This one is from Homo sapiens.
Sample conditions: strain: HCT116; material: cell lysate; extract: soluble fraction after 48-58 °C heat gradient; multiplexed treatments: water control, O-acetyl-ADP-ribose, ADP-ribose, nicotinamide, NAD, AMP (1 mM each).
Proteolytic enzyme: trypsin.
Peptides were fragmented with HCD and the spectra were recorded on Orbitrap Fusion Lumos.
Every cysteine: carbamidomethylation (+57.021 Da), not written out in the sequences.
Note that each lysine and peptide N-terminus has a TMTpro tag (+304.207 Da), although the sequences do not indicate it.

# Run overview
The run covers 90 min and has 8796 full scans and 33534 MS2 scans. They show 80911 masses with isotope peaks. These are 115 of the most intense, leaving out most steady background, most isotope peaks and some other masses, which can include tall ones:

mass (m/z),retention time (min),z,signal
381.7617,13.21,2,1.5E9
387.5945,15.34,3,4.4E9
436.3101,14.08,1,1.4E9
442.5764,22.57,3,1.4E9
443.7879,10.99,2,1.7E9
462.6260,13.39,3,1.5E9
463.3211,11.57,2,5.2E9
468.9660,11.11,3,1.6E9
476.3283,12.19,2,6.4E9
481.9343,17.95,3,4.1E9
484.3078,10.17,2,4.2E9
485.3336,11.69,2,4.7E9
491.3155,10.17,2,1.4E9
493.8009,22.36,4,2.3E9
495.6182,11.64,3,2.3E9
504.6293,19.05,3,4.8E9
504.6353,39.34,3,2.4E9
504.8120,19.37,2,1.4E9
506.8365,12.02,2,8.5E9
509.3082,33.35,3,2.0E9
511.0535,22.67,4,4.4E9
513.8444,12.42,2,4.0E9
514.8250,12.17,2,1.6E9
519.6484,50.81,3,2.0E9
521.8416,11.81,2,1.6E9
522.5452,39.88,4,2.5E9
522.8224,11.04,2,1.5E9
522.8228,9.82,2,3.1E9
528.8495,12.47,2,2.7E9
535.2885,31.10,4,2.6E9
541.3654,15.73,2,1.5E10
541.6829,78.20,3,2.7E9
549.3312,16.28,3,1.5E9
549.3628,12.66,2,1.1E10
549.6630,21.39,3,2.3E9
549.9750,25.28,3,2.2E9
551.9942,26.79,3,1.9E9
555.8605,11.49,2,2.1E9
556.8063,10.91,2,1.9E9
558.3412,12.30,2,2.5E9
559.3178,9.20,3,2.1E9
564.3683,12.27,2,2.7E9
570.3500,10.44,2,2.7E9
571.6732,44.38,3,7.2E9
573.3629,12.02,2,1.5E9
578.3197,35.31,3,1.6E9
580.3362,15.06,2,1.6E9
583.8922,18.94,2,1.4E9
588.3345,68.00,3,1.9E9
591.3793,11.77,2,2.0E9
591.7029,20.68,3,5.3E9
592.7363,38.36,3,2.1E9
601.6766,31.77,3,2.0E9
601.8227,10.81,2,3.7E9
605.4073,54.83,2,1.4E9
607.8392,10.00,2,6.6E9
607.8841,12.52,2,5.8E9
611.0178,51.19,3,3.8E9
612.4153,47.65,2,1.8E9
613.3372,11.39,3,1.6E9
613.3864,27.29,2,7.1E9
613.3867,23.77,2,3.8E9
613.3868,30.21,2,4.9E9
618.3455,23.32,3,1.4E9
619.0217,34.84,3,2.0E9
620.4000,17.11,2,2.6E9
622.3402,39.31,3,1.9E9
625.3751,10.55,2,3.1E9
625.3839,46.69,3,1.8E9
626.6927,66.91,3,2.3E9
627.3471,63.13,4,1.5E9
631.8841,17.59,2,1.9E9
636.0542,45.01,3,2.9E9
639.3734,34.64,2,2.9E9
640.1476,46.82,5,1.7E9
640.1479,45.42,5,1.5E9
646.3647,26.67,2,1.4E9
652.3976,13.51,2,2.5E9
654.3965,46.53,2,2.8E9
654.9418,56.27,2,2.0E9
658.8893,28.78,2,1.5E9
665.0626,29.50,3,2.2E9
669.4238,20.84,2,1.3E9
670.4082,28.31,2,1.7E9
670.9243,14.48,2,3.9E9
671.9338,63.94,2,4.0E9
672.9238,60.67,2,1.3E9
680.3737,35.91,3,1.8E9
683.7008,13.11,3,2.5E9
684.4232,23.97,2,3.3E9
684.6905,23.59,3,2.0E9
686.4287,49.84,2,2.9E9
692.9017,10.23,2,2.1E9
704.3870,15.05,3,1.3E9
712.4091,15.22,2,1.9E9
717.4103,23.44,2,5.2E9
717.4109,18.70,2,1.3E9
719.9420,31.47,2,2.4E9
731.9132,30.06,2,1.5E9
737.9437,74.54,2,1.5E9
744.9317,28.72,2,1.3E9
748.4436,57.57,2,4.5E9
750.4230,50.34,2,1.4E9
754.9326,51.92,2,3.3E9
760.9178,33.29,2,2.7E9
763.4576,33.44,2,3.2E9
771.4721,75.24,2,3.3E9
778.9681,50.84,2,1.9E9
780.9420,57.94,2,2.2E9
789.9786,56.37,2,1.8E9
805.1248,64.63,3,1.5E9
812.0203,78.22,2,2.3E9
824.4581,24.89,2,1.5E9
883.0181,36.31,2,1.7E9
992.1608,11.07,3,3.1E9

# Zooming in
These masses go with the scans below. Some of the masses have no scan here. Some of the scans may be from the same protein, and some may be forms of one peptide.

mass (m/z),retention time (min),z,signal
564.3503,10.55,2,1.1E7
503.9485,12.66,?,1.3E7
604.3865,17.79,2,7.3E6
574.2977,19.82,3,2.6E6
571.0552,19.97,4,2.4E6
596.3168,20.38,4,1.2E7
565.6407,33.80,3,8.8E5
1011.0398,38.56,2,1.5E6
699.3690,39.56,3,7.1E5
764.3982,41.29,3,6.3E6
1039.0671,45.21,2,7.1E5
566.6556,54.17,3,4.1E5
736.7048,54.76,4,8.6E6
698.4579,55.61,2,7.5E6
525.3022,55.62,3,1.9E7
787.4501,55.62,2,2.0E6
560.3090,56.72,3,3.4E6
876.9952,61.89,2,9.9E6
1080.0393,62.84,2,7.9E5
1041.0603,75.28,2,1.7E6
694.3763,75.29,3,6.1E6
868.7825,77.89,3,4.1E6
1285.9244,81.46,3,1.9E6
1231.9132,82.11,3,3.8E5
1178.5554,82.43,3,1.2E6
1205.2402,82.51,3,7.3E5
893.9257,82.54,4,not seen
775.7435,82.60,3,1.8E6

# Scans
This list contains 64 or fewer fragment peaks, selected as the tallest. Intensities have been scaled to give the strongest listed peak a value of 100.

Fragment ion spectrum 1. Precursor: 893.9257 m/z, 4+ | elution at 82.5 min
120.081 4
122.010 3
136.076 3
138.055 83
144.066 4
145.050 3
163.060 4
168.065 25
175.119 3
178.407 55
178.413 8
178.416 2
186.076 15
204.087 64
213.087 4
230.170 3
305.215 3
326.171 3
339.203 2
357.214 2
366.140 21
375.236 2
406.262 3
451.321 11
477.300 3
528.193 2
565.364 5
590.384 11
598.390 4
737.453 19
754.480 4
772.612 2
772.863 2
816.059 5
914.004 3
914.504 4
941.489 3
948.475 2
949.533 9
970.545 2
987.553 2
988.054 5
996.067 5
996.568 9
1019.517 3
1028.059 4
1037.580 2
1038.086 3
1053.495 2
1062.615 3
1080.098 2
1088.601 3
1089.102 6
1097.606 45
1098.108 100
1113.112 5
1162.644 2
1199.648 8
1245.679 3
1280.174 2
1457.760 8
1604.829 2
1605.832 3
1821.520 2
What each peak is:
- y1 +R, 175.12
- y3 +SL, 375.24
- b1 +T, 406.26
- b2 +A, 477.30
- b3 +L, 590.38
- b4 +F, 737.45
- b6 +PD, 949.53
- b7 +L, 1062.62
- oxonium HexNAc fragment, 138.06
- oxonium HexNAc fragment, 144.07
- oxonium HexNAc-2H2O, 168.07
- oxonium HexNAc-H2O, 186.08
- oxonium HexNAc, 204.09
- oxonium HexHexNAc, 366.14
- oxonium Hex2HexNAc, 528.19
- Y0^2, 996.07
- Y1^2, 1097.61
- Y3^2, 1280.17
- int(PD), 213.09
- int(PDL), 326.17
- immonium F, 120.08
- intact tag, 305.22
- Y0^2 M+1, 996.57
- Y1^2 M+1, 1098.11
First choice: TALFPDLLAQGN[Glycan:HexNAc3Hex6]ASLR
Confidence in the match: very likely
From: CD276 antigen (CD276, Q5ZPR3)

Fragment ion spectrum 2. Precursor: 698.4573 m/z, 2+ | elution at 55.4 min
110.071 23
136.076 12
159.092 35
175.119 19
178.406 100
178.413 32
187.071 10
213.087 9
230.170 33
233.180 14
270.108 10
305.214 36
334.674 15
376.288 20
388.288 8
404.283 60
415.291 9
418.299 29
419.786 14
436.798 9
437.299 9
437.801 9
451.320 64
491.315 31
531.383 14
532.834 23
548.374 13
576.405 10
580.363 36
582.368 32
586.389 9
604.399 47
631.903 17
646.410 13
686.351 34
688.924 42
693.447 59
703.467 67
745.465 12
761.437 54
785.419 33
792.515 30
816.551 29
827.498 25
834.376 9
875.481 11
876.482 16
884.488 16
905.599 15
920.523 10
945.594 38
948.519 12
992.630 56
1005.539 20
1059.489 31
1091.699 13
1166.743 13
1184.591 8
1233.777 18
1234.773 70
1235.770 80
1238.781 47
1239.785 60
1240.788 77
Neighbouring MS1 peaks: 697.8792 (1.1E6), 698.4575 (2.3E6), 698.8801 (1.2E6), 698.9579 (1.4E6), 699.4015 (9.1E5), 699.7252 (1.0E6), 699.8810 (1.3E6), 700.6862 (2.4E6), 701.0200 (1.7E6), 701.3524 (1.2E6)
What each peak is:
- y1 +K, 451.32
- y2 +E, 580.36
- y3 +L, 693.45
- y4 +V, 792.52
- y5 +L, 905.60
- y6 +S, 992.63
- b1 +V, 404.28
- b2 +S, 491.32
- b3 +L, 604.40
- b4 +V, 703.47
- b5 +L, 816.55
- b6 +E, 945.59
- b3-H2O, 586.39
- a1, 376.29
- a3, 576.41
- intact tag, 305.21
First choice: VSLVLEK
Confidence in the match: near certain
From: Cingulin (CGN, Q9P2M7)

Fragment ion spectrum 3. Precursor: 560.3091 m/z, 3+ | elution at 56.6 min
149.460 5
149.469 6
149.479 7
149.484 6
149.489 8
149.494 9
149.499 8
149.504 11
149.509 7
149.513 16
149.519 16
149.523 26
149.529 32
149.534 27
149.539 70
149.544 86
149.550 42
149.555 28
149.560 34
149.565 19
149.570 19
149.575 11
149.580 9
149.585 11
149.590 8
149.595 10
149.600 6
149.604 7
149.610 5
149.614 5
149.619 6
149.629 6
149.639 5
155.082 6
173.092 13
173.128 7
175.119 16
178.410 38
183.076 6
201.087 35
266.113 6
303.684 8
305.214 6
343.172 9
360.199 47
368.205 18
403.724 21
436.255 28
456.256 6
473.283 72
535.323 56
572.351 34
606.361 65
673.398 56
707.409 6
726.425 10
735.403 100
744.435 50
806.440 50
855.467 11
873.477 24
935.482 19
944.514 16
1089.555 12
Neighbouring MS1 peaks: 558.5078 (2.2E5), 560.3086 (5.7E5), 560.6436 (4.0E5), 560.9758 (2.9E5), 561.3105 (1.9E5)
What each peak is:
- y1 +R, 175.12
- y3 +GQ, 360.20
- y4 +L, 473.28
- y5 +V, 572.35
- y6 +T, 673.40
- y7 +A, 744.44
- y8 +E, 873.48
- y9 +A, 944.51
- b1 +M, 436.26
- b2 +V, 535.32
- b3 +A, 606.36
- b4 +E, 735.40
- b5 +A, 806.44
- b6 +E, 935.48
- y3-NH3, 343.17
- y4-NH3, 456.26
- y7-H2O, 726.43
- y8-H2O, 855.47
- b8-H2O, 1089.56
- a4, 707.41
- int(AT-H2O), 155.08
- int(AT), 173.09
- int(AE-H2O), 183.08
- int(AE), 201.09
- intact tag, 305.21
First choice: MVAEAEATVLGQR
Confidence in the match: near certain
From: Cingulin (CGN, Q9P2M7)

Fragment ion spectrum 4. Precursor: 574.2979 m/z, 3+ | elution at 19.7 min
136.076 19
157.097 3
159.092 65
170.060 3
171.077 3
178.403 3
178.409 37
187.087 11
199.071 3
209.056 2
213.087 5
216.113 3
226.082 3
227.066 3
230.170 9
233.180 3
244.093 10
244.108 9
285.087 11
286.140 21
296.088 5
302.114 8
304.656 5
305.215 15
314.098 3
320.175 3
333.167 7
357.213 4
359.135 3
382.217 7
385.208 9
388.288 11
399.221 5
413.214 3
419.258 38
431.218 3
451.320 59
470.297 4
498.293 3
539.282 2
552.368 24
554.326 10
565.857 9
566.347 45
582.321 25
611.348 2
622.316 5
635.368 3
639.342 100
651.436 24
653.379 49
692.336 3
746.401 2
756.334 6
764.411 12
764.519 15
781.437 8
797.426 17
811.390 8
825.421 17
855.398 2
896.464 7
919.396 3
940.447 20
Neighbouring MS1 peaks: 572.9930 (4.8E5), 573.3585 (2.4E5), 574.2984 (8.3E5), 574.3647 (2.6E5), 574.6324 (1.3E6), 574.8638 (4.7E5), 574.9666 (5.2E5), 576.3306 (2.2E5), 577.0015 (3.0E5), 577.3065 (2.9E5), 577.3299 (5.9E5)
What each peak is:
- y1 +K, 451.32
- y2 +D, 566.35
- y3 +S, 653.38
- y4 +Q, 781.44
- y5 +D, 896.46
- b1 +N, 419.26
- b2 +Y, 582.32
- b3 +G, 639.34
- b4 +W, 825.42
- b5 +D, 940.45
- y3-H2O, 635.37
- y4-NH3, 764.41
- y4-H2O^2, 382.22
- b3-NH3, 622.32
- a2, 554.33
- a3, 611.35
- a4, 797.43
- int(GW-CO), 216.11
- int(DQ), 244.09
- int(GW), 244.11
- int(WD), 302.11
- int(GWD), 359.14
- immonium Y, 136.08
- immonium W, 159.09
- intact tag, 305.22
First choice: NYGWDQSDK
Confidence in the match: near certain
From: Calcyclin-binding protein (CACYBP, Q9HB71)

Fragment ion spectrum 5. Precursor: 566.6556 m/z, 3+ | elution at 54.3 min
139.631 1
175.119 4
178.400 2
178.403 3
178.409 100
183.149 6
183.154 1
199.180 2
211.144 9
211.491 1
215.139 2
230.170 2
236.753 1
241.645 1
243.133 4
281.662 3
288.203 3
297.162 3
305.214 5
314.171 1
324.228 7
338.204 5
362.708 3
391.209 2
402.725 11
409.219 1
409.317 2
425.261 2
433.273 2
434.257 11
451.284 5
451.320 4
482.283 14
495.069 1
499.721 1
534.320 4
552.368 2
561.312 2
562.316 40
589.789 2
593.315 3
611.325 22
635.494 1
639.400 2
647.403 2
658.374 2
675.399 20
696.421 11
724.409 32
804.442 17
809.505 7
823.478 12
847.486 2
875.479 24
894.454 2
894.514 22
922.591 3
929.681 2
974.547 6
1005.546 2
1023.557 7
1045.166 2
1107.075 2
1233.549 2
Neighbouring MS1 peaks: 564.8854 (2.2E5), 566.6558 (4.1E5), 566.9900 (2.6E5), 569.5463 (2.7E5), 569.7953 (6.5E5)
What each peak is:
- y1 +R, 175.12
- y2 +L, 288.20
- y3 +H, 425.26
- y4 +G, 482.28
- y4^2, 241.65
- y5 +E, 611.33
- y6 +L, 724.41
- y6^2, 362.71
- y7 +V, 823.48
- y8 +A, 894.51
- y9 +E, 1023.56
- b1 +E, 434.26
- b2 +Q, 562.32
- b3 +L, 675.40
- b4 +E, 804.44
- b5 +A, 875.48
- b6 +V, 974.55
- y5-H2O, 593.32
- y5-H2O^2, 297.16
- y9-H2O, 1005.55
- b3-NH3, 658.37
- a2, 534.32
- a3, 647.40
- a5, 847.49
- int(LE-CO), 215.14
- int(LE), 243.13
- int(LEA), 314.17
- intact tag, 305.21
First choice: EQLEAVLEGHLR
Confidence in the match: near certain
From: Transmembrane protein 94 (TMEM94, Q12767)

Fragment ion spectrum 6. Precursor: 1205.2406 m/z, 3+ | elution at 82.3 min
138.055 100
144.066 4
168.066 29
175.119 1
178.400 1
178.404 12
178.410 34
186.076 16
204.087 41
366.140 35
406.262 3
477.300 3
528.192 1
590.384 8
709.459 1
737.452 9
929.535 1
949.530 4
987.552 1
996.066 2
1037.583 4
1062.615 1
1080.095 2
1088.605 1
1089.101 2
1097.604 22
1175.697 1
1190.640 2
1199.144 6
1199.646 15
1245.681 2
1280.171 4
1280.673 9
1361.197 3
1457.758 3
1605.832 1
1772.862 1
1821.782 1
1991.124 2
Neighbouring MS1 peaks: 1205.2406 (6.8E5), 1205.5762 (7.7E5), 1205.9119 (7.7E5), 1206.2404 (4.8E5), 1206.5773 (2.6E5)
What each peak is:
- y1 +R, 175.12
- b1 +T, 406.26
- b2 +A, 477.30
- b3 +L, 590.38
- b4 +F, 737.45
- b6 +PD, 949.53
- b7 +L, 1062.62
- b8 +L, 1175.70
- a4, 709.46
- oxonium HexNAc fragment, 138.06
- oxonium HexNAc fragment, 144.07
- oxonium HexNAc-2H2O, 168.07
- oxonium HexNAc-H2O, 186.08
- oxonium HexNAc, 204.09
- oxonium HexHexNAc, 366.14
- oxonium Hex2HexNAc, 528.19
- Y0^2, 996.07
- Y1^2, 1097.60
- Y2^2, 1199.14
- Y3^2, 1280.17
- Y4^2, 1361.20
- Y0, 1991.12
- Y2^2 M+1, 1199.65
- Y3^2 M+1, 1280.67
First choice: TALFPDLLAQGN[Glycan:HexNAc4Hex5]ASLR
Confidence in the match: very likely
From: CD276 antigen (CD276, Q5ZPR3)

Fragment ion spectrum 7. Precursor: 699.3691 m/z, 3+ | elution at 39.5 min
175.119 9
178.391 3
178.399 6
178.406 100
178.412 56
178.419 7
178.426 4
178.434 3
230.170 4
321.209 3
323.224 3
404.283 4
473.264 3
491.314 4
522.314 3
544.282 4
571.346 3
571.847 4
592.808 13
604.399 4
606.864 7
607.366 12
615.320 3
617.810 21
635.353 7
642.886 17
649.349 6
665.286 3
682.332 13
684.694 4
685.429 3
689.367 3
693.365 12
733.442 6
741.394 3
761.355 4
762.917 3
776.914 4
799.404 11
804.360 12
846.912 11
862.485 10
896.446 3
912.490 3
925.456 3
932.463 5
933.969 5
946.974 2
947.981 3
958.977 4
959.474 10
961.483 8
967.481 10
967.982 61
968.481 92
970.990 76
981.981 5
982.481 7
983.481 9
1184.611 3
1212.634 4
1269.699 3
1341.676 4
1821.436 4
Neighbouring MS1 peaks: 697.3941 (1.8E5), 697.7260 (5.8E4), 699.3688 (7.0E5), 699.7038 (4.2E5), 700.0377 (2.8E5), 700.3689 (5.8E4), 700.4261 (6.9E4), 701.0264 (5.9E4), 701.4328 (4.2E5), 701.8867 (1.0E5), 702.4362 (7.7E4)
What each peak is:
- y1 +R, 175.12
- y5, 544.28
- y6 +A, 615.32
- y8 +PS, 799.40
- y9 +L, 912.49
- y12 +TAQ, 1212.63
- y13^2 +E[Cation:Na], 682.33
- y16^2 +SLE, 846.91
- b1 +V, 404.28
- b2 +S, 491.31
- b3 +L, 604.40
- b4 +E, 733.44
- b8, 1184.61
- parent-H2O^3, 693.37
First choice: VSLEETAQLPSAPQGSR + a sodium ion in place of a proton (+21.982 Da) (site open)
Confidence in the match: toss-up
From: Partner of Y14 and mago (PYM1, Q9BRP8), if the peptide is right

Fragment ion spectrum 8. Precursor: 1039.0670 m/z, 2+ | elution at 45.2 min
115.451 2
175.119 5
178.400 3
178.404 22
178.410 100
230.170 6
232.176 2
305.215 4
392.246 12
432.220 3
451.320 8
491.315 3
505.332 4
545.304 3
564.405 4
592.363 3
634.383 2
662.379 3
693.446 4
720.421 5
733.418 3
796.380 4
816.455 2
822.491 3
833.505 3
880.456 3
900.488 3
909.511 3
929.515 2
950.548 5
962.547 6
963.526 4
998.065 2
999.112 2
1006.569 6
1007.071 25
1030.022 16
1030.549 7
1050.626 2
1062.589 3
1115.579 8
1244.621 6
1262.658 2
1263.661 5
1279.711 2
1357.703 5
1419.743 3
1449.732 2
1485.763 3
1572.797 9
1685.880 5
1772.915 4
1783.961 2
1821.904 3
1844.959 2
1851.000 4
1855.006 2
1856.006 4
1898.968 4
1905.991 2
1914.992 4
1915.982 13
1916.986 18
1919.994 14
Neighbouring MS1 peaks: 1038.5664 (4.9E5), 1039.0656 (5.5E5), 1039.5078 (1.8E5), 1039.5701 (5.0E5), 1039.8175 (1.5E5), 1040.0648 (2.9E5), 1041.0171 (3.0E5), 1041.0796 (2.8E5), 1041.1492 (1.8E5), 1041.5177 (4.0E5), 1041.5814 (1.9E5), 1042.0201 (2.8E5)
What each peak is:
- y1 +R, 175.12
- y3 +QE, 432.22
- y4 +L, 545.30
- y7 +NQL, 900.49
- y9 +SQ, 1115.58
- y10 +E, 1244.62
- y11 +L, 1357.70
- y12 +Q, 1485.76
- y13 +S, 1572.80
- y14 +L, 1685.88
- b1 +S, 392.25
- b2 +L, 505.33
- b3 +S, 592.36
- b4 +Q, 720.42
- b5 +L, 833.51
- b6 +E, 962.55
- b10, 1419.74
- parent-NH3^2, 1030.55
- intact tag, 305.22
First choice: SLSQLESQNQLLQER
Confidence in the match: near certain
From: Cingulin (CGN, Q9P2M7)

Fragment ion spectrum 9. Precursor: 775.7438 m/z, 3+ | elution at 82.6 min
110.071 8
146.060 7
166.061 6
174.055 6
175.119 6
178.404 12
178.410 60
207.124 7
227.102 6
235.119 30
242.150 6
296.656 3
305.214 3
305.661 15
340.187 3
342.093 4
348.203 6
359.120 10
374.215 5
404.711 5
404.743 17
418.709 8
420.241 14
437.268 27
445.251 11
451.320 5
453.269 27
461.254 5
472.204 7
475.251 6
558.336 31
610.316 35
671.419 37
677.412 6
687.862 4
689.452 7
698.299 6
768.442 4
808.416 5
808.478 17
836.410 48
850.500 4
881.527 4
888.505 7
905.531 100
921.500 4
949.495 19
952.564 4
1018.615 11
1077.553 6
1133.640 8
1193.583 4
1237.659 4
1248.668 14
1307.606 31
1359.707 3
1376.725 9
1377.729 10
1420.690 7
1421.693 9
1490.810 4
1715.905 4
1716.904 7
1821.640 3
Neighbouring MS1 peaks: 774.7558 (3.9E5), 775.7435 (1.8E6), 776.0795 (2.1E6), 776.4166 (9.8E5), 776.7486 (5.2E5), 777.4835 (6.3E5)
What each peak is:
- y1 +R, 175.12
- y3 +QA, 374.22
- y4 +A, 445.25
- y5 +L, 558.34
- y6 +I, 671.42
- y7 +H, 808.48
- y7^2, 404.74
- y8 +P, 905.53
- y8^2, 453.27
- y9 +I, 1018.62
- y10 +D, 1133.64
- y11 +D, 1248.67
- y12 +Q, 1376.73
- y15 +PEL, 1715.91
- b1 +D, 420.24
- b2 +W[Trp->Kynurenin], 610.32
- b4 +PE, 836.41
- b5 +L, 949.50
- b6 +Q, 1077.55
- b8 +DD, 1307.61
- b9 +I, 1420.69
- y8-NH3, 888.51
- y12-NH3, 1359.71
- a4, 808.42
- a5, 921.50
- int(PH-CO), 207.12
- int(PE), 227.10
- int(PH), 235.12
- int(LQ), 242.15
- int(PEL), 340.19
- int(IPH), 348.20
- int(QDD), 359.12
- int(LQDD), 472.20
- int(PELQDD), 698.30
- immonium H, 110.07
- intact tag, 305.21
- y12 M+1, 1377.73
- b9 M+1, 1421.69
- y15 M+1, 1716.90
First choice: DW[Trp->Kynurenin]PELQDDIPHILAQAR
Confidence in the match: very likely
From: NACHT, LRR and PYD domains-containing protein 2 (NLRP2, Q9NX02)

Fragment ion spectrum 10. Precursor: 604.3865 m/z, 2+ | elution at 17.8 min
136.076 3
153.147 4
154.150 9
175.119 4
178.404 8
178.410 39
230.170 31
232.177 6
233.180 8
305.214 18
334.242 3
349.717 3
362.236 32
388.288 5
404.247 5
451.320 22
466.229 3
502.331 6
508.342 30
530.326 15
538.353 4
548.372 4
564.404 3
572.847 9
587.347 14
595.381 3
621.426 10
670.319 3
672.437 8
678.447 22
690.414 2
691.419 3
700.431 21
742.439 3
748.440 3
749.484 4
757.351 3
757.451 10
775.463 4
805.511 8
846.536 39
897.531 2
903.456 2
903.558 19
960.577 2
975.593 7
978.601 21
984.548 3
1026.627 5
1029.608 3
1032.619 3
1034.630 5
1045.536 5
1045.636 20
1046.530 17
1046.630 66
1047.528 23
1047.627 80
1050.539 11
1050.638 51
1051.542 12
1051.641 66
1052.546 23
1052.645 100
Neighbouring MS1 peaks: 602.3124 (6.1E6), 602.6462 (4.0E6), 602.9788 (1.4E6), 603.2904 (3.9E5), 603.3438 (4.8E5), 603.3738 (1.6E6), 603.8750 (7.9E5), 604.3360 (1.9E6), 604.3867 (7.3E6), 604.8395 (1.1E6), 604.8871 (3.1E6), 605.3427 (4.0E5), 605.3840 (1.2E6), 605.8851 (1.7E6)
What each peak is:
- y1 +K, 451.32
- y2 +G, 508.34
- y3 +L, 621.43
- y4 +G, 678.45
- y5 +A, 749.48
- y6 +P, 846.54
- b1 +G, 362.24
- b3 +PA, 530.33
- b4 +G, 587.35
- b5 +L, 700.43
- b6 +G, 757.45
- a1, 334.24
- a3, 502.33
- a5, 672.44
- parent-H2O^2, 595.38
- intact tag, 305.21
First choice: GPAGLGK
Confidence in the match: very likely
Could also be: GPAGIGK [long shot]
From: NACHT, LRR and PYD domains-containing protein 2 (NLRP2, Q9NX02) (or a close relative)

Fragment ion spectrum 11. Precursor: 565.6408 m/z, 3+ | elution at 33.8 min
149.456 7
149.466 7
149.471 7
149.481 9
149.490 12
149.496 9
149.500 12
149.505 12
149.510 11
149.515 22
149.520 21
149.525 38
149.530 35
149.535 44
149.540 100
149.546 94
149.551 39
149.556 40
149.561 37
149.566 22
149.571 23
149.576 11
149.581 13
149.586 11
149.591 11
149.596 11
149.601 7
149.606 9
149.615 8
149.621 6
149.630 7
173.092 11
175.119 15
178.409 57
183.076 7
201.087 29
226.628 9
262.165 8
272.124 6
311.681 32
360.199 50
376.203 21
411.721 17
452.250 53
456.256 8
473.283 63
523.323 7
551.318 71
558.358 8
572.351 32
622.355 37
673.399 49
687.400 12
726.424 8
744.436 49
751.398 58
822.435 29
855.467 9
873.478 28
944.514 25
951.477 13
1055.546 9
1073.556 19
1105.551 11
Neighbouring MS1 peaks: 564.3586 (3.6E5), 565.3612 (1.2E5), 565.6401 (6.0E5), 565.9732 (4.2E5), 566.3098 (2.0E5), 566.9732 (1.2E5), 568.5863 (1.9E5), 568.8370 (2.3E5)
Relative to scan 3, this peptide measures about 16.00 Da heavier. Shared peaks include scan 3's y1, y3, y4, y5, y6, y7, y8 and y9. Shifted by that mass: scan 3's b1 to 452.25, b2 to 551.32, b3 to 622.36, b4 to 751.40, b5 to 822.44.
What each peak is:
- y1 +R, 175.12
- y3 +GQ, 360.20
- y4 +L, 473.28
- y5 +V, 572.35
- y6 +T, 673.40
- y7 +A, 744.44
- y8 +E, 873.48
- y9 +A, 944.51
- y10 +E, 1073.56
- b1 +M[Oxidation], 452.25
- b2 +V, 551.32
- b3 +A, 622.36
- b4 +E, 751.40
- b5 +A, 822.44
- b6 +E, 951.48
- y4-NH3, 456.26
- y7-H2O, 726.42
- y8-H2O, 855.47
- y10-H2O, 1055.55
- b3-CH4SO, 558.36
- b4-CH4SO, 687.40
- b8-H2O, 1105.55
- a2, 523.32
- int(AT), 173.09
- int(AE-H2O), 183.08
- int(AE), 201.09
- int(AEA), 272.12
First choice: M[Oxidation]VAEAEATVLGQR
Confidence in the match: near certain
From: Cingulin (CGN, Q9P2M7)

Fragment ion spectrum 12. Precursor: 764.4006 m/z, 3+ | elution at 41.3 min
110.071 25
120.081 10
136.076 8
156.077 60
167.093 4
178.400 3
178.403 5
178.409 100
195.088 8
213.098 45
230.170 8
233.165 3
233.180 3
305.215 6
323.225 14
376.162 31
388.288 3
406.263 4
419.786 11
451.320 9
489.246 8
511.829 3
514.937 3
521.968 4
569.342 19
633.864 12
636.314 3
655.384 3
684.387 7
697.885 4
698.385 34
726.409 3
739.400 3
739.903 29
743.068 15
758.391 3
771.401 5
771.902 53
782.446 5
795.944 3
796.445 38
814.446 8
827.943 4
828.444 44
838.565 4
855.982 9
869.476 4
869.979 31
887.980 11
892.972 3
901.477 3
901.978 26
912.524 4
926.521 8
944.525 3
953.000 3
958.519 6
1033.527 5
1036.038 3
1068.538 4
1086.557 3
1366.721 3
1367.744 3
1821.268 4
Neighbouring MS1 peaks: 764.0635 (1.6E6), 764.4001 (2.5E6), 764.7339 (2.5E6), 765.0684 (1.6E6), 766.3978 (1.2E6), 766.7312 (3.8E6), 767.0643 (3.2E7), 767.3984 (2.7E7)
What each peak is:
- y1 +H, 156.08
- y2 +G, 213.10
- y3 +Y, 376.16
- y4 +I, 489.25
- y5 +F, 636.31
- b1 +T, 406.26
- b2 +K, 838.57
- b2^2, 419.79
- b4^2 +PS, 511.83
- b5^2 +D, 569.34
- b6^2 +E, 633.86
- b7^2 +E, 698.39
- b8^2 +M[Oxidation], 771.90
- b9^2 +L, 828.44
- b10^2 +F, 901.98
- b11^2 +I, 958.52
- y2-H2O, 195.09
- b10-H2O^2, 892.97
- parent-CH4SO^3, 743.07
- parent-H2O^3, 758.39
- immonium H, 110.07
- immonium F, 120.08
- immonium Y, 136.08
- intact tag, 305.22
First choice: TKPSDEEM[Oxidation]LFIYGH
Confidence in the match: near certain
From: Acyl-CoA-binding protein (DBI, P07108)

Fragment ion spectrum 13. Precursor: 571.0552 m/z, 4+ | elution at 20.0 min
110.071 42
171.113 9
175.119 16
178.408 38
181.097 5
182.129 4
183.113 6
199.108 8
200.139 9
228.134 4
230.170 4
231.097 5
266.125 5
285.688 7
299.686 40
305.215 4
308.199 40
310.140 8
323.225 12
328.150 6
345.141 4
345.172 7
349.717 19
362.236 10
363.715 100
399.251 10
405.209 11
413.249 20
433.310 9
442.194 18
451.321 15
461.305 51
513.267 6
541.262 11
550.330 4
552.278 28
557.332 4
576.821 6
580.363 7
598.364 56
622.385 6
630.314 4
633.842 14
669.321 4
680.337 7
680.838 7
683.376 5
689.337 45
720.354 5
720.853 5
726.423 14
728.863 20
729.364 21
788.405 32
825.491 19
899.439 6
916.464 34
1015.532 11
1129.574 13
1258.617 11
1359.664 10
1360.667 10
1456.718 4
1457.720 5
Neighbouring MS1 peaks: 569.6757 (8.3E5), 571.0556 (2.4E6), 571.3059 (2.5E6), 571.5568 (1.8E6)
What each peak is:
- y1 +R, 175.12
- y3 +TE, 405.21
- y4 +F, 552.28
- y5 +H, 689.34
- y5^2, 345.17
- y6 +V, 788.41
- y7 +Q, 916.46
- y8 +V, 1015.53
- y9 +N, 1129.57
- y10 +E, 1258.62
- y11 +T, 1359.66
- y11^2, 680.34
- y12 +P, 1456.72
- y12^2, 728.86
- b1 +G, 362.24
- b2 +V, 461.31
- b3 +H, 598.36
- b3^2, 299.69
- b4 +Q, 726.42
- b4^2, 363.72
- b5 +V, 825.49
- b5^2, 413.25
- b8^2 +PTE, 576.82
- b9^2 +N, 633.84
- b10^2 +V, 683.38
- y7-NH3, 899.44
- y12-NH3^2, 720.35
- a2, 433.31
- int(PT-CO), 171.11
- int(PT-H2O), 181.10
- int(PT), 199.11
- int(QV-CO), 200.14
- int(QV), 228.13
- int(TE), 231.10
- int(HQ), 266.13
- int(PTE-H2O), 310.14
- int(PTE), 328.15
- int(TEN), 345.14
- int(PTEN), 442.19
- int(PTENV), 541.26
- int(PTENVQ), 669.32
- immonium H, 110.07
- intact tag, 305.22
- y11^2 M+1, 680.84
- y12-NH3^2 M+1, 720.85
- y12^2 M+1, 729.36
- y11 M+1, 1360.67
- y12 M+1, 1457.72
First choice: GVHQVPTENVQVHFTER
Confidence in the match: near certain
From: Calcyclin-binding protein (CACYBP, Q9HB71)

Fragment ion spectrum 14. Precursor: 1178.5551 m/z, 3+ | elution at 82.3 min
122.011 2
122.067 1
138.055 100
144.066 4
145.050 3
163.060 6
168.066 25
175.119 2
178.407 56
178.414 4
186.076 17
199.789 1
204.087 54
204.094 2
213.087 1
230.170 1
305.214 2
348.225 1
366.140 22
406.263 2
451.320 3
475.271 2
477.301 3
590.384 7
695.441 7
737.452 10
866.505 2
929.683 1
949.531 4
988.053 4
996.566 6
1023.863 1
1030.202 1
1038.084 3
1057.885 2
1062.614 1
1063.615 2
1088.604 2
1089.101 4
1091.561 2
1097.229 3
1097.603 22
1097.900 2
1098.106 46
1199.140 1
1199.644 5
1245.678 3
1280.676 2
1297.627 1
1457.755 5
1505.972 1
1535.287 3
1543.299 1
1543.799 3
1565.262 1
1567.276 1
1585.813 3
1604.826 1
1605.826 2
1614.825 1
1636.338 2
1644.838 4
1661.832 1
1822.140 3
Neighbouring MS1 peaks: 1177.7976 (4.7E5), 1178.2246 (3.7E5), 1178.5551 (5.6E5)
What each peak is:
- y1 +R, 175.12
- b1 +T, 406.26
- b2 +A, 477.30
- b3 +L, 590.38
- b4 +F, 737.45
- b6 +PD, 949.53
- b7 +L, 1062.61
- oxonium HexNAc fragment, 138.06
- oxonium HexNAc fragment, 144.07
- oxonium HexNAc-2H2O, 168.07
- oxonium HexNAc-H2O, 186.08
- oxonium HexNAc, 204.09
- oxonium HexHexNAc, 366.14
- Y1^2, 1097.60
- Y2^2, 1199.14
- int(PD), 213.09
- intact tag, 305.21
- b7 M+1, 1063.62
- Y1^2 M+1, 1098.11
- Y2^2 M+1, 1199.64
First choice: TALFPDLLAQGN[Glycan:HexNAc2Hex7]ASLR selected as M+2
Confidence in the match: very likely
From: CD276 antigen (CD276, Q5ZPR3)

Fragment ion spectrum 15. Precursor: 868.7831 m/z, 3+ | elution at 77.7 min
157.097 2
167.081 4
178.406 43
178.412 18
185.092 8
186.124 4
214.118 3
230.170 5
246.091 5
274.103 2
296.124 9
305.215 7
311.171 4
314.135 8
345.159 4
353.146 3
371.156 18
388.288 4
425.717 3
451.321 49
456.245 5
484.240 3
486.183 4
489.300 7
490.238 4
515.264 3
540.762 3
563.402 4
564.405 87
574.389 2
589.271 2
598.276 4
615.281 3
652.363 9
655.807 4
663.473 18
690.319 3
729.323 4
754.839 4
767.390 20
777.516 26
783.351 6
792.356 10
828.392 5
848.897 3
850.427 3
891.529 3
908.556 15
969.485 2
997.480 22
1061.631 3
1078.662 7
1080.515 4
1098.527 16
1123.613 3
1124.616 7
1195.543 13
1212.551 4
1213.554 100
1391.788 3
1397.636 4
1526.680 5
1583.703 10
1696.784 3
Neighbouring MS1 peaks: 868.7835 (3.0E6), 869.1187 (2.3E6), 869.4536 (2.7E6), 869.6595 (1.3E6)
What each peak is:
- y1 +K, 451.32
- y2 +L, 564.41
- y3 +V, 663.47
- y4 +N, 777.52
- y5 +M, 908.56
- y7 +GL, 1078.66
- y10 +PSE, 1391.79
- b2 +PS, 489.30
- b3 +Y, 652.36
- b4 +D, 767.39
- b6 +TE, 997.48
- b7 +T, 1098.53
- b8 +D, 1213.55
- b10 +PS, 1397.64
- b11 +E, 1526.68
- b12 +G, 1583.70
- b13 +L, 1696.78
- y5-NH3, 891.53
- y7-NH3, 1061.63
- b5-H2O, 850.43
- b7-H2O, 1080.52
- b8-H2O, 1195.54
- a6, 969.49
- int(PS-CO), 157.10
- int(PS-H2O), 167.08
- int(PS), 185.09
- int(NV-CO), 186.12
- int(NV), 214.12
- int(MN), 246.09
- int(SEG), 274.10
- int(TDP-H2O), 296.12
- int(TDP), 314.14
- int(MNV), 345.16
- int(PSEG), 371.16
- int(PSEGL), 484.24
- int(PSEGLM), 615.28
- intact tag, 305.22
First choice: PSYDTETDPSEGLMNVLK
Confidence in the match: near certain
From: Calcyclin-binding protein (CACYBP, Q9HB71)

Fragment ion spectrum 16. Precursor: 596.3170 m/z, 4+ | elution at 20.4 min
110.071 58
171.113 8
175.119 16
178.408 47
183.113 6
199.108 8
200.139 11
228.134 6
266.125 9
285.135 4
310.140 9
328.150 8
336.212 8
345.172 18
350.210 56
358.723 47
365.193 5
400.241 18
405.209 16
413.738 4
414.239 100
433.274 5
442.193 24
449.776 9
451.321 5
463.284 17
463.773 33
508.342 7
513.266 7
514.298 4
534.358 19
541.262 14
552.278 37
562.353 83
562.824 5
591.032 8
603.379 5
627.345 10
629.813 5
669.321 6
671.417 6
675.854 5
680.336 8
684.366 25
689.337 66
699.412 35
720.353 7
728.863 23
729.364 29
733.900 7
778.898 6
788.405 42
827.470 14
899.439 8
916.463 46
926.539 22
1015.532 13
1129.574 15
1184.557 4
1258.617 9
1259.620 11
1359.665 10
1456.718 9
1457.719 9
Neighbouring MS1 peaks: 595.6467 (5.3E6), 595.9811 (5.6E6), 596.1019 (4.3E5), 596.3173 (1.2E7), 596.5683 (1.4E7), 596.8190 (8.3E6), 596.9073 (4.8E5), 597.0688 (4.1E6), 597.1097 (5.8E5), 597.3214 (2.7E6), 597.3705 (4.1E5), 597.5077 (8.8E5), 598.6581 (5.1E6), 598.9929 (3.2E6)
Relative to scan 13, this peptide measures about 101.05 Da heavier. The peaks in common include scan 13's y7, y8, y9, y10, y11, y11^2, y12 and y12^2. Shifted by that mass, divided by the ion's charge: that scan's b1 to 463.28 (b2 here), b2 to 562.35 (b3 here), b3 to 699.41 (b4 here), b3^2 to 350.21 (b4^2 here), b4 to 827.47 (b5 here).
What each peak is:
- y1 +R, 175.12
- y3 +TE, 405.21
- y4 +F, 552.28
- y5 +H, 689.34
- y5^2, 345.17
- y6 +V, 788.41
- y7 +Q, 916.46
- y8 +V, 1015.53
- y9 +N, 1129.57
- y10 +E, 1258.62
- y10^2, 629.81
- y11 +T, 1359.67
- y11^2, 680.34
- y12 +P, 1456.72
- y12^2, 728.86
- b2 +TG, 463.28
- b3 +V, 562.35
- b4 +H, 699.41
- b4^2, 350.21
- b5 +Q, 827.47
- b5^2, 414.24
- b6 +V, 926.54
- b6^2, 463.77
- b8^2 +PT, 562.82
- b9^2 +E, 627.35
- b10^2 +N, 684.37
- b11^2 +V, 733.90
- y7-NH3, 899.44
- y12-NH3^2, 720.35
- b10-NH3^2, 675.85
- a3, 534.36
- a4, 671.42
- int(PT-CO), 171.11
- int(PT), 199.11
- int(QV-CO), 200.14
- int(QV), 228.13
- int(HQ), 266.13
- int(HF), 285.14
- int(PTE-H2O), 310.14
- int(PTE), 328.15
- int(VHQ), 365.19
- int(PTEN), 442.19
- int(PTENV), 541.26
- int(PTENVQ), 669.32
- immonium H, 110.07
- y12^2 M+1, 729.36
- y10 M+1, 1259.62
- y12 M+1, 1457.72
First choice: TGVHQVPTENVQVHFTER
Confidence in the match: near certain
From: Calcyclin-binding protein (CACYBP, Q9HB71)

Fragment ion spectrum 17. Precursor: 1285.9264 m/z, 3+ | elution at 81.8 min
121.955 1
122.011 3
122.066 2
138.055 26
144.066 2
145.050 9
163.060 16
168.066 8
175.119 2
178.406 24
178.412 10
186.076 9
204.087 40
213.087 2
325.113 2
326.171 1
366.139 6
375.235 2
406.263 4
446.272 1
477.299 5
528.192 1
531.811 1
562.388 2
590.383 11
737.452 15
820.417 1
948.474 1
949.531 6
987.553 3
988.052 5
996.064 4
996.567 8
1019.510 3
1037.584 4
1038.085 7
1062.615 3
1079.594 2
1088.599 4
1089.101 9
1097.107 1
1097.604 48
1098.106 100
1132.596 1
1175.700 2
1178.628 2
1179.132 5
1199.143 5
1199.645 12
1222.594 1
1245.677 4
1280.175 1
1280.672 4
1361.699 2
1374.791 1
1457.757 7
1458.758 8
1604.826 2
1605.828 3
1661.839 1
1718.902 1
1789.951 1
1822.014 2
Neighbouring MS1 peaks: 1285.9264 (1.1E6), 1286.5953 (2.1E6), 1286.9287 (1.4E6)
What each peak is:
- y1 +R, 175.12
- y3 +SL, 375.24
- y4 +A, 446.27
- b1 +T, 406.26
- b2 +A, 477.30
- b3 +L, 590.38
- b4 +F, 737.45
- b6 +PD, 949.53
- b7 +L, 1062.62
- b8 +L, 1175.70
- b10 +AQ, 1374.79
- a3, 562.39
- oxonium HexNAc fragment, 138.06
- oxonium HexNAc fragment, 144.07
- oxonium HexNAc-2H2O, 168.07
- oxonium HexNAc-H2O, 186.08
- oxonium HexNAc, 204.09
- oxonium HexHexNAc, 366.14
- oxonium Hex2HexNAc, 528.19
- Y0^2, 996.06
- Y1^2, 1097.60
- Y2^2, 1199.14
- Y3^2, 1280.18
- int(PD), 213.09
- int(PDL), 326.17
- Y0^2 M+1, 996.57
- Y1^2 M+1, 1098.11
- Y2^2 M+1, 1199.65
First choice: TALFPDLLAQGN[Glycan:HexNAc2Hex9]ASLR
Confidence in the match: very likely
From: CD276 antigen (CD276, Q5ZPR3)

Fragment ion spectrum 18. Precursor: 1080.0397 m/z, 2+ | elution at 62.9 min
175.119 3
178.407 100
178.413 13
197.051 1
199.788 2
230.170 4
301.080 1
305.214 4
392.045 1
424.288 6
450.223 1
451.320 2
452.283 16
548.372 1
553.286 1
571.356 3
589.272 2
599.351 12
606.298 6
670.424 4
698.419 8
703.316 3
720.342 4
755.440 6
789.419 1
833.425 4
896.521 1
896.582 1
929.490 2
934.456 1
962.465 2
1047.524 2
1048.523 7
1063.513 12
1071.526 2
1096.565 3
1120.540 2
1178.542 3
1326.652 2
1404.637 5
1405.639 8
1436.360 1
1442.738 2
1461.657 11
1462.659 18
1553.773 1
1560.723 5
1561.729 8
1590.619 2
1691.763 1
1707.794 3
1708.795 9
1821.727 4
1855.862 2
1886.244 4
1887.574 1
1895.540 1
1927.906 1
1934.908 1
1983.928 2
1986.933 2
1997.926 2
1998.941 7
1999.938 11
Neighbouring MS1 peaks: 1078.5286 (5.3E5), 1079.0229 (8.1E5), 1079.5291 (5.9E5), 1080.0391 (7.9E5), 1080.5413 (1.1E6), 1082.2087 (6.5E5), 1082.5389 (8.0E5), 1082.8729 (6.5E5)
What each peak is:
- y1 +R, 175.12
- y5, 606.30
- y6 +N, 720.34
- y7 +I, 833.43
- y8 +E, 962.47
- y9 +T, 1063.51
- y10 +D, 1178.54
- y12 +PE, 1404.64
- y13 +G, 1461.66
- y14 +V, 1560.72
- y15 +F, 1707.79
- b1 +F, 452.28
- b2 +F, 599.35
- b3 +V, 698.42
- b4 +G, 755.44
- b7 +PED, 1096.57
- b9 +TE, 1326.65
- b11 +IN, 1553.77
- y5-NH3, 589.27
- y6-NH3, 703.32
- a1, 424.29
- a2, 571.36
- a3, 670.42
- parent-NH3^2, 1071.53
- intact tag, 305.21
- y12 M+1, 1405.64
- y13 M+1, 1462.66
- y14 M+1, 1561.73
First choice: FFVGPEDTEINPGNYR
Confidence in the match: near certain
From: Inositol hexakisphosphate and diphosphoinositol-pentakisphosphate kinase 2 (PPIP5K2, O43314)

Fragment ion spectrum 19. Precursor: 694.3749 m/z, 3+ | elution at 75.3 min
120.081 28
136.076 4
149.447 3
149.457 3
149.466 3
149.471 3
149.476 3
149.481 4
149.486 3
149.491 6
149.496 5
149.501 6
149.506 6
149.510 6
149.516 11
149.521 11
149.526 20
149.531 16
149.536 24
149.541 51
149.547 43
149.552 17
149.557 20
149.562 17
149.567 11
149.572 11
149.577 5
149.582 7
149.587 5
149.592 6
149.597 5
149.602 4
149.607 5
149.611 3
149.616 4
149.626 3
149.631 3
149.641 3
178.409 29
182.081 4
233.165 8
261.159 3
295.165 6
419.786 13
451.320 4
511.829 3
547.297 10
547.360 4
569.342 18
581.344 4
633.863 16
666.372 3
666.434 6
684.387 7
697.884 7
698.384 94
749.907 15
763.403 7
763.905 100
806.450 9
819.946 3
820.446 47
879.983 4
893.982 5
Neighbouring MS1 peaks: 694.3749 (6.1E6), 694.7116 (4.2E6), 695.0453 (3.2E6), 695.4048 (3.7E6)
Relative to scan 12, the neutral mass is about 210.08 Da lighter. Shared peaks include scan 12's b2^2, b4^2, b5^2, b6^2 and b7^2.
What each peak is:
- y1 +Y, 182.08
- y2 +I, 295.17
- b2^2 +TK, 419.79
- b4^2 +PS, 511.83
- b5^2 +D, 569.34
- b6^2 +E, 633.86
- b7^2 +E, 698.38
- b8^2 +M, 763.91
- b9^2 +L, 820.45
- b10^2 +F, 893.98
- int(LF-CO), 233.17
- int(LF), 261.16
- immonium F, 120.08
- immonium Y, 136.08
First choice: TKPSDEEMLFIY
Confidence in the match: near certain
From: Acyl-CoA-binding protein (DBI, P07108)

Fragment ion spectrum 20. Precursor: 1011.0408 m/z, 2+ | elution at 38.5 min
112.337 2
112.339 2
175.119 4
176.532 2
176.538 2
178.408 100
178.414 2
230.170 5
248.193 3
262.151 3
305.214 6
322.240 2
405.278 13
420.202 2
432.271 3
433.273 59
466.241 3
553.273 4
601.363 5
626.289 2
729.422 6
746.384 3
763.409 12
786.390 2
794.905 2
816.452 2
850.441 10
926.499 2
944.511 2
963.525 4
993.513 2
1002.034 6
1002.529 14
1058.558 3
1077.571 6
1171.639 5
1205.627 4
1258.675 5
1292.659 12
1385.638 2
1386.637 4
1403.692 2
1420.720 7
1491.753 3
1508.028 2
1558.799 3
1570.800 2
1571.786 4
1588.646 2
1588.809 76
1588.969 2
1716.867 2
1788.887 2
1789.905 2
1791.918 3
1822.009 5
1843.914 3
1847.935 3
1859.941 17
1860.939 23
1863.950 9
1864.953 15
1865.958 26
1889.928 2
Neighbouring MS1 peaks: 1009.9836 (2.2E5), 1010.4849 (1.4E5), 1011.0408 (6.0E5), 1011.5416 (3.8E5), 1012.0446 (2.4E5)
What each peak is:
- y1 +R, 175.12
- y2 +S, 262.15
- y4 +GF, 466.24
- y5 +S, 553.27
- y7 +PL, 763.41
- y8 +S, 850.44
- y9 +L, 963.53
- y10 +N, 1077.57
- y11 +Q, 1205.63
- y12 +S, 1292.66
- y13 +Q, 1420.72
- y14 +A, 1491.75
- y14^2, 746.38
- y15 +P, 1588.81
- y15^2, 794.91
- b1 +Q, 433.27
- b3 +PA, 601.36
- b4 +Q, 729.42
- b5 +S, 816.45
- b6 +Q, 944.51
- b7 +N, 1058.56
- b8 +L, 1171.64
- b9 +S, 1258.68
- y13-NH3, 1403.69
- y15-H2O, 1570.80
- y15-NH3, 1571.79
- y15-NH3^2, 786.39
- b6-H2O, 926.50
- a1, 405.28
- parent-H2O^2, 1002.03
- parent-NH3^2, 1002.53
- int(PAQSQN), 626.29
- intact tag, 305.21
First choice: QPAQSQNLSPLSGFSR
Confidence in the match: near certain
From: Cingulin (CGN, Q9P2M7)

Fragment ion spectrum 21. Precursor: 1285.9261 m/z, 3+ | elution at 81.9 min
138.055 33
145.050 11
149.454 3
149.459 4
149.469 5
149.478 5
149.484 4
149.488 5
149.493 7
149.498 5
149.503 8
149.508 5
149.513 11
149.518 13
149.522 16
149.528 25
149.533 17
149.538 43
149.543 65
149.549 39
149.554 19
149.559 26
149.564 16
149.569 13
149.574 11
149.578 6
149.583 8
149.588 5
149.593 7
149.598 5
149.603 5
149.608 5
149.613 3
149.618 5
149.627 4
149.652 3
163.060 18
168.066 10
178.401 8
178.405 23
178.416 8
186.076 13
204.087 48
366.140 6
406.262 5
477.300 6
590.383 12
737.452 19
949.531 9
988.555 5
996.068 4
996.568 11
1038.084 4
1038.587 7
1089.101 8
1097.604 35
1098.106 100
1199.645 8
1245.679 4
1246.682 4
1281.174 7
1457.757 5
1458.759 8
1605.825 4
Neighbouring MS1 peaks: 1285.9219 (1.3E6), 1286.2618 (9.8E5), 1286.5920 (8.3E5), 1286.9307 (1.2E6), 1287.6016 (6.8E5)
What each peak is:
- b1 +T, 406.26
- b2 +A, 477.30
- b3 +L, 590.38
- b4 +F, 737.45
- b6 +PD, 949.53
- oxonium HexNAc fragment, 138.06
- oxonium HexNAc-2H2O, 168.07
- oxonium HexNAc-H2O, 186.08
- oxonium HexNAc, 204.09
- oxonium HexHexNAc, 366.14
- Y0^2, 996.07
- Y1^2, 1097.60
First choice: TALFPDLLAQGN[Glycan:HexNAc2Hex9]ASLR
Confidence in the match: very likely
From: CD276 antigen (CD276, Q5ZPR3)

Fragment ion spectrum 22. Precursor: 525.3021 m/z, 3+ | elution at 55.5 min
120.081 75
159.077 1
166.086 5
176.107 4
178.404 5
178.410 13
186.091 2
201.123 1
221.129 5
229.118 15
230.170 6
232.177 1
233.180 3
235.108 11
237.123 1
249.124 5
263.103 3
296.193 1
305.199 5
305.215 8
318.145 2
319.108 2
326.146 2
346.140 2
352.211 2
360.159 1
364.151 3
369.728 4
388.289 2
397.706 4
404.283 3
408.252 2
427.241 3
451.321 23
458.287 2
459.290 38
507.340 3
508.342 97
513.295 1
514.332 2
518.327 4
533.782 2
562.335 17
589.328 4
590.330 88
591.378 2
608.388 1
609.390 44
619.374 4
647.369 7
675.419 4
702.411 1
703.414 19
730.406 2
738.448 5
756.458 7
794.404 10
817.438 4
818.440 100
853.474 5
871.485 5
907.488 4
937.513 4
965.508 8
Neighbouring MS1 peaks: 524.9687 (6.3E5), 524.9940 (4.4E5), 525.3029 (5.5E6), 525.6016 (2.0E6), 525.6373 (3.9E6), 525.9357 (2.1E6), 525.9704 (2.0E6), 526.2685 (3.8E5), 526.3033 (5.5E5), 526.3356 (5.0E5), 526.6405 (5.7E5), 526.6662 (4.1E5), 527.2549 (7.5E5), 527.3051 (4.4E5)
What each peak is:
- y1 +K, 451.32
- y2 +G, 508.34
- y3 +T, 609.39
- y3^2, 305.20
- y4 +F, 756.46
- y5 +D, 871.49
- b2 +PG, 459.29
- b3 +M, 590.33
- b4 +L, 703.41
- b5 +D, 818.44
- b6 +F, 965.51
- y3-H2O, 591.38
- y3-H2O^2, 296.19
- y4-H2O, 738.45
- y4-H2O^2, 369.73
- y5-H2O, 853.47
- y5-H2O^2, 427.24
- a3, 562.34
- a4, 675.42
- a6, 937.51
- int(TG), 159.08
- int(LD-CO), 201.12
- int(FT-CO), 221.13
- int(LD), 229.12
- int(DF-CO), 235.11
- int(FT), 249.12
- int(DF), 263.10
- int(DFT-H2O), 346.14
- int(MLD), 360.16
- int(DFT), 364.15
- immonium F, 120.08
- intact tag, 305.22
First choice: PGMLDFTGK
Confidence in the match: near certain
From: Acyl-CoA-binding protein (DBI, P07108)

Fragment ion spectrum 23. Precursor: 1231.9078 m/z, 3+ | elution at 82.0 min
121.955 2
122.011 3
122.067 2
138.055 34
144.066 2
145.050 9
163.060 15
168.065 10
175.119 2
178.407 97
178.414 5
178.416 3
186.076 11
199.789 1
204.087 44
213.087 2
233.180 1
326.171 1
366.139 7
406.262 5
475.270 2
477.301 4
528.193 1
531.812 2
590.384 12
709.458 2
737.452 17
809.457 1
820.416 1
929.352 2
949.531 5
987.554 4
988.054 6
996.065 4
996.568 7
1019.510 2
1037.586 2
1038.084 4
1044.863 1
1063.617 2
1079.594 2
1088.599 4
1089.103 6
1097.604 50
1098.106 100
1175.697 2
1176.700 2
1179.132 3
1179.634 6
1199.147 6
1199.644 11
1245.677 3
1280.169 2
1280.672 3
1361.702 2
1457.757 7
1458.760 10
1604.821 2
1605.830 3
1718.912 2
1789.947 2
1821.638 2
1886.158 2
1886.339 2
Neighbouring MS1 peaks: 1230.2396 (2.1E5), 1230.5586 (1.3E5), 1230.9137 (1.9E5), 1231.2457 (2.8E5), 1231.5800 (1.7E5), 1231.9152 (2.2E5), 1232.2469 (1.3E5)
What each peak is:
- y1 +R, 175.12
- b1 +T, 406.26
- b2 +A, 477.30
- b3 +L, 590.38
- b4 +F, 737.45
- b6 +PD, 949.53
- b8 +LL, 1175.70
- a4, 709.46
- oxonium HexNAc fragment, 138.06
- oxonium HexNAc fragment, 144.07
- oxonium HexNAc-2H2O, 168.07
- oxonium HexNAc-H2O, 186.08
- oxonium HexNAc, 204.09
- oxonium HexHexNAc, 366.14
- oxonium Hex2HexNAc, 528.19
- Y0^2, 996.07
- Y1^2, 1097.60
- Y2^2, 1199.15
- Y3^2, 1280.17
- int(PDL), 326.17
- Y0^2 M+1, 996.57
- Y1^2 M+1, 1098.11
- b8 M+1, 1176.70
- Y2^2 M+1, 1199.64
- Y3^2 M+1, 1280.67
First choice: TALFPDLLAQGN[Glycan:HexNAc2Hex8]ASLR
Confidence in the match: very likely
From: CD276 antigen (CD276, Q5ZPR3)

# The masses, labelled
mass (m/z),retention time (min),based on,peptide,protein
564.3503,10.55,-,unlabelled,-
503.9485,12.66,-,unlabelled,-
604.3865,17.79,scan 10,GPAGLGK,NLRP2 (or a close relative)
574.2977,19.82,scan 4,NYGWDQSDK,CACYBP
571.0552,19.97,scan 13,GVHQVPTENVQVHFTER,CACYBP
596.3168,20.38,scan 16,TGVHQVPTENVQVHFTER,CACYBP
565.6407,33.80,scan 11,M[Oxidation]VAEAEATVLGQR,CGN
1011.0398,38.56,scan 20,QPAQSQNLSPLSGFSR,CGN
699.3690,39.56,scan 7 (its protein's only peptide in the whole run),VSLEETAQLPSAPQGSR with a sodium ion in place of a proton (+21.982 Da); the site is not settled (only a guess),"PYM1, if the peptide is right (rests on one peptide)"
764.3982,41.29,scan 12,TKPSDEEM[Oxidation]LFIYGH,DBI
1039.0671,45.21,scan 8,SLSQLESQNQLLQER,CGN
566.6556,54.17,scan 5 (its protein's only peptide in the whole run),EQLEAVLEGHLR,TMEM94 (rests on one peptide)
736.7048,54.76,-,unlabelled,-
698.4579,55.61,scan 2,VSLVLEK,CGN
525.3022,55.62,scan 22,PGMLDFTGK,DBI
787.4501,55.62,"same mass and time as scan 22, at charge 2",PGMLDFTGK,DBI
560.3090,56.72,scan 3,MVAEAEATVLGQR,CGN
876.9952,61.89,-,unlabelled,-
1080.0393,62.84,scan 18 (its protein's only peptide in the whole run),FFVGPEDTEINPGNYR,PPIP5K2 (rests on one peptide)
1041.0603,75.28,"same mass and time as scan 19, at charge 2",TKPSDEEMLFIY,DBI
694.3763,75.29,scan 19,TKPSDEEMLFIY,DBI
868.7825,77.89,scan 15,PSYDTETDPSEGLMNVLK,CACYBP
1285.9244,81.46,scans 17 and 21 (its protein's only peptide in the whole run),TALFPDLLAQGN[Glycan:HexNAc2Hex9]ASLR,CD276 (rests on one peptide)
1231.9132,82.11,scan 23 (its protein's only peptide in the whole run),TALFPDLLAQGN[Glycan:HexNAc2Hex8]ASLR,CD276 (rests on one peptide)
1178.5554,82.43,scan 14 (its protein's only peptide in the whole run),TALFPDLLAQGN[Glycan:HexNAc2Hex7]ASLR selected as M+2,CD276 (rests on one peptide)
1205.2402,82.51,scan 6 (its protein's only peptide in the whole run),TALFPDLLAQGN[Glycan:HexNAc4Hex5]ASLR,CD276 (rests on one peptide)
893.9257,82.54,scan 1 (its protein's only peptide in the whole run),TALFPDLLAQGN[Glycan:HexNAc3Hex6]ASLR,CD276 (rests on one peptide)
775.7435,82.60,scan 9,DW[Trp->Kynurenin]PELQDDIPHILAQAR,NLRP2

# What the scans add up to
- Scans 2, 3, 8, 11 and 20: 4 peptides of Cingulin (CGN, Q9P2M7). These scans cover residues 250-265, 337-343, 705-717 and 1046-1060 of its 1203 residues.
- Scans 4, 13, 15 and 16: 4 peptides of Calcyclin-binding protein (CACYBP, Q9HB71). These scans cover residues 77-85, 94-111 and 179-196 of its 228 residues.
- Scans 9 and 10: 2 peptides of NACHT, LRR and PYD domains-containing protein 2 (NLRP2, Q9NX02). These scans cover residues 213-219 and 265-281 of its 1062 residues. 1 of the peptides could also come from a close relative.
- Scans 12, 19 and 22: 3 peptides of Acyl-CoA-binding protein (DBI, P07108). These scans cover residues 18-31 and 45-53 of its 87 residues.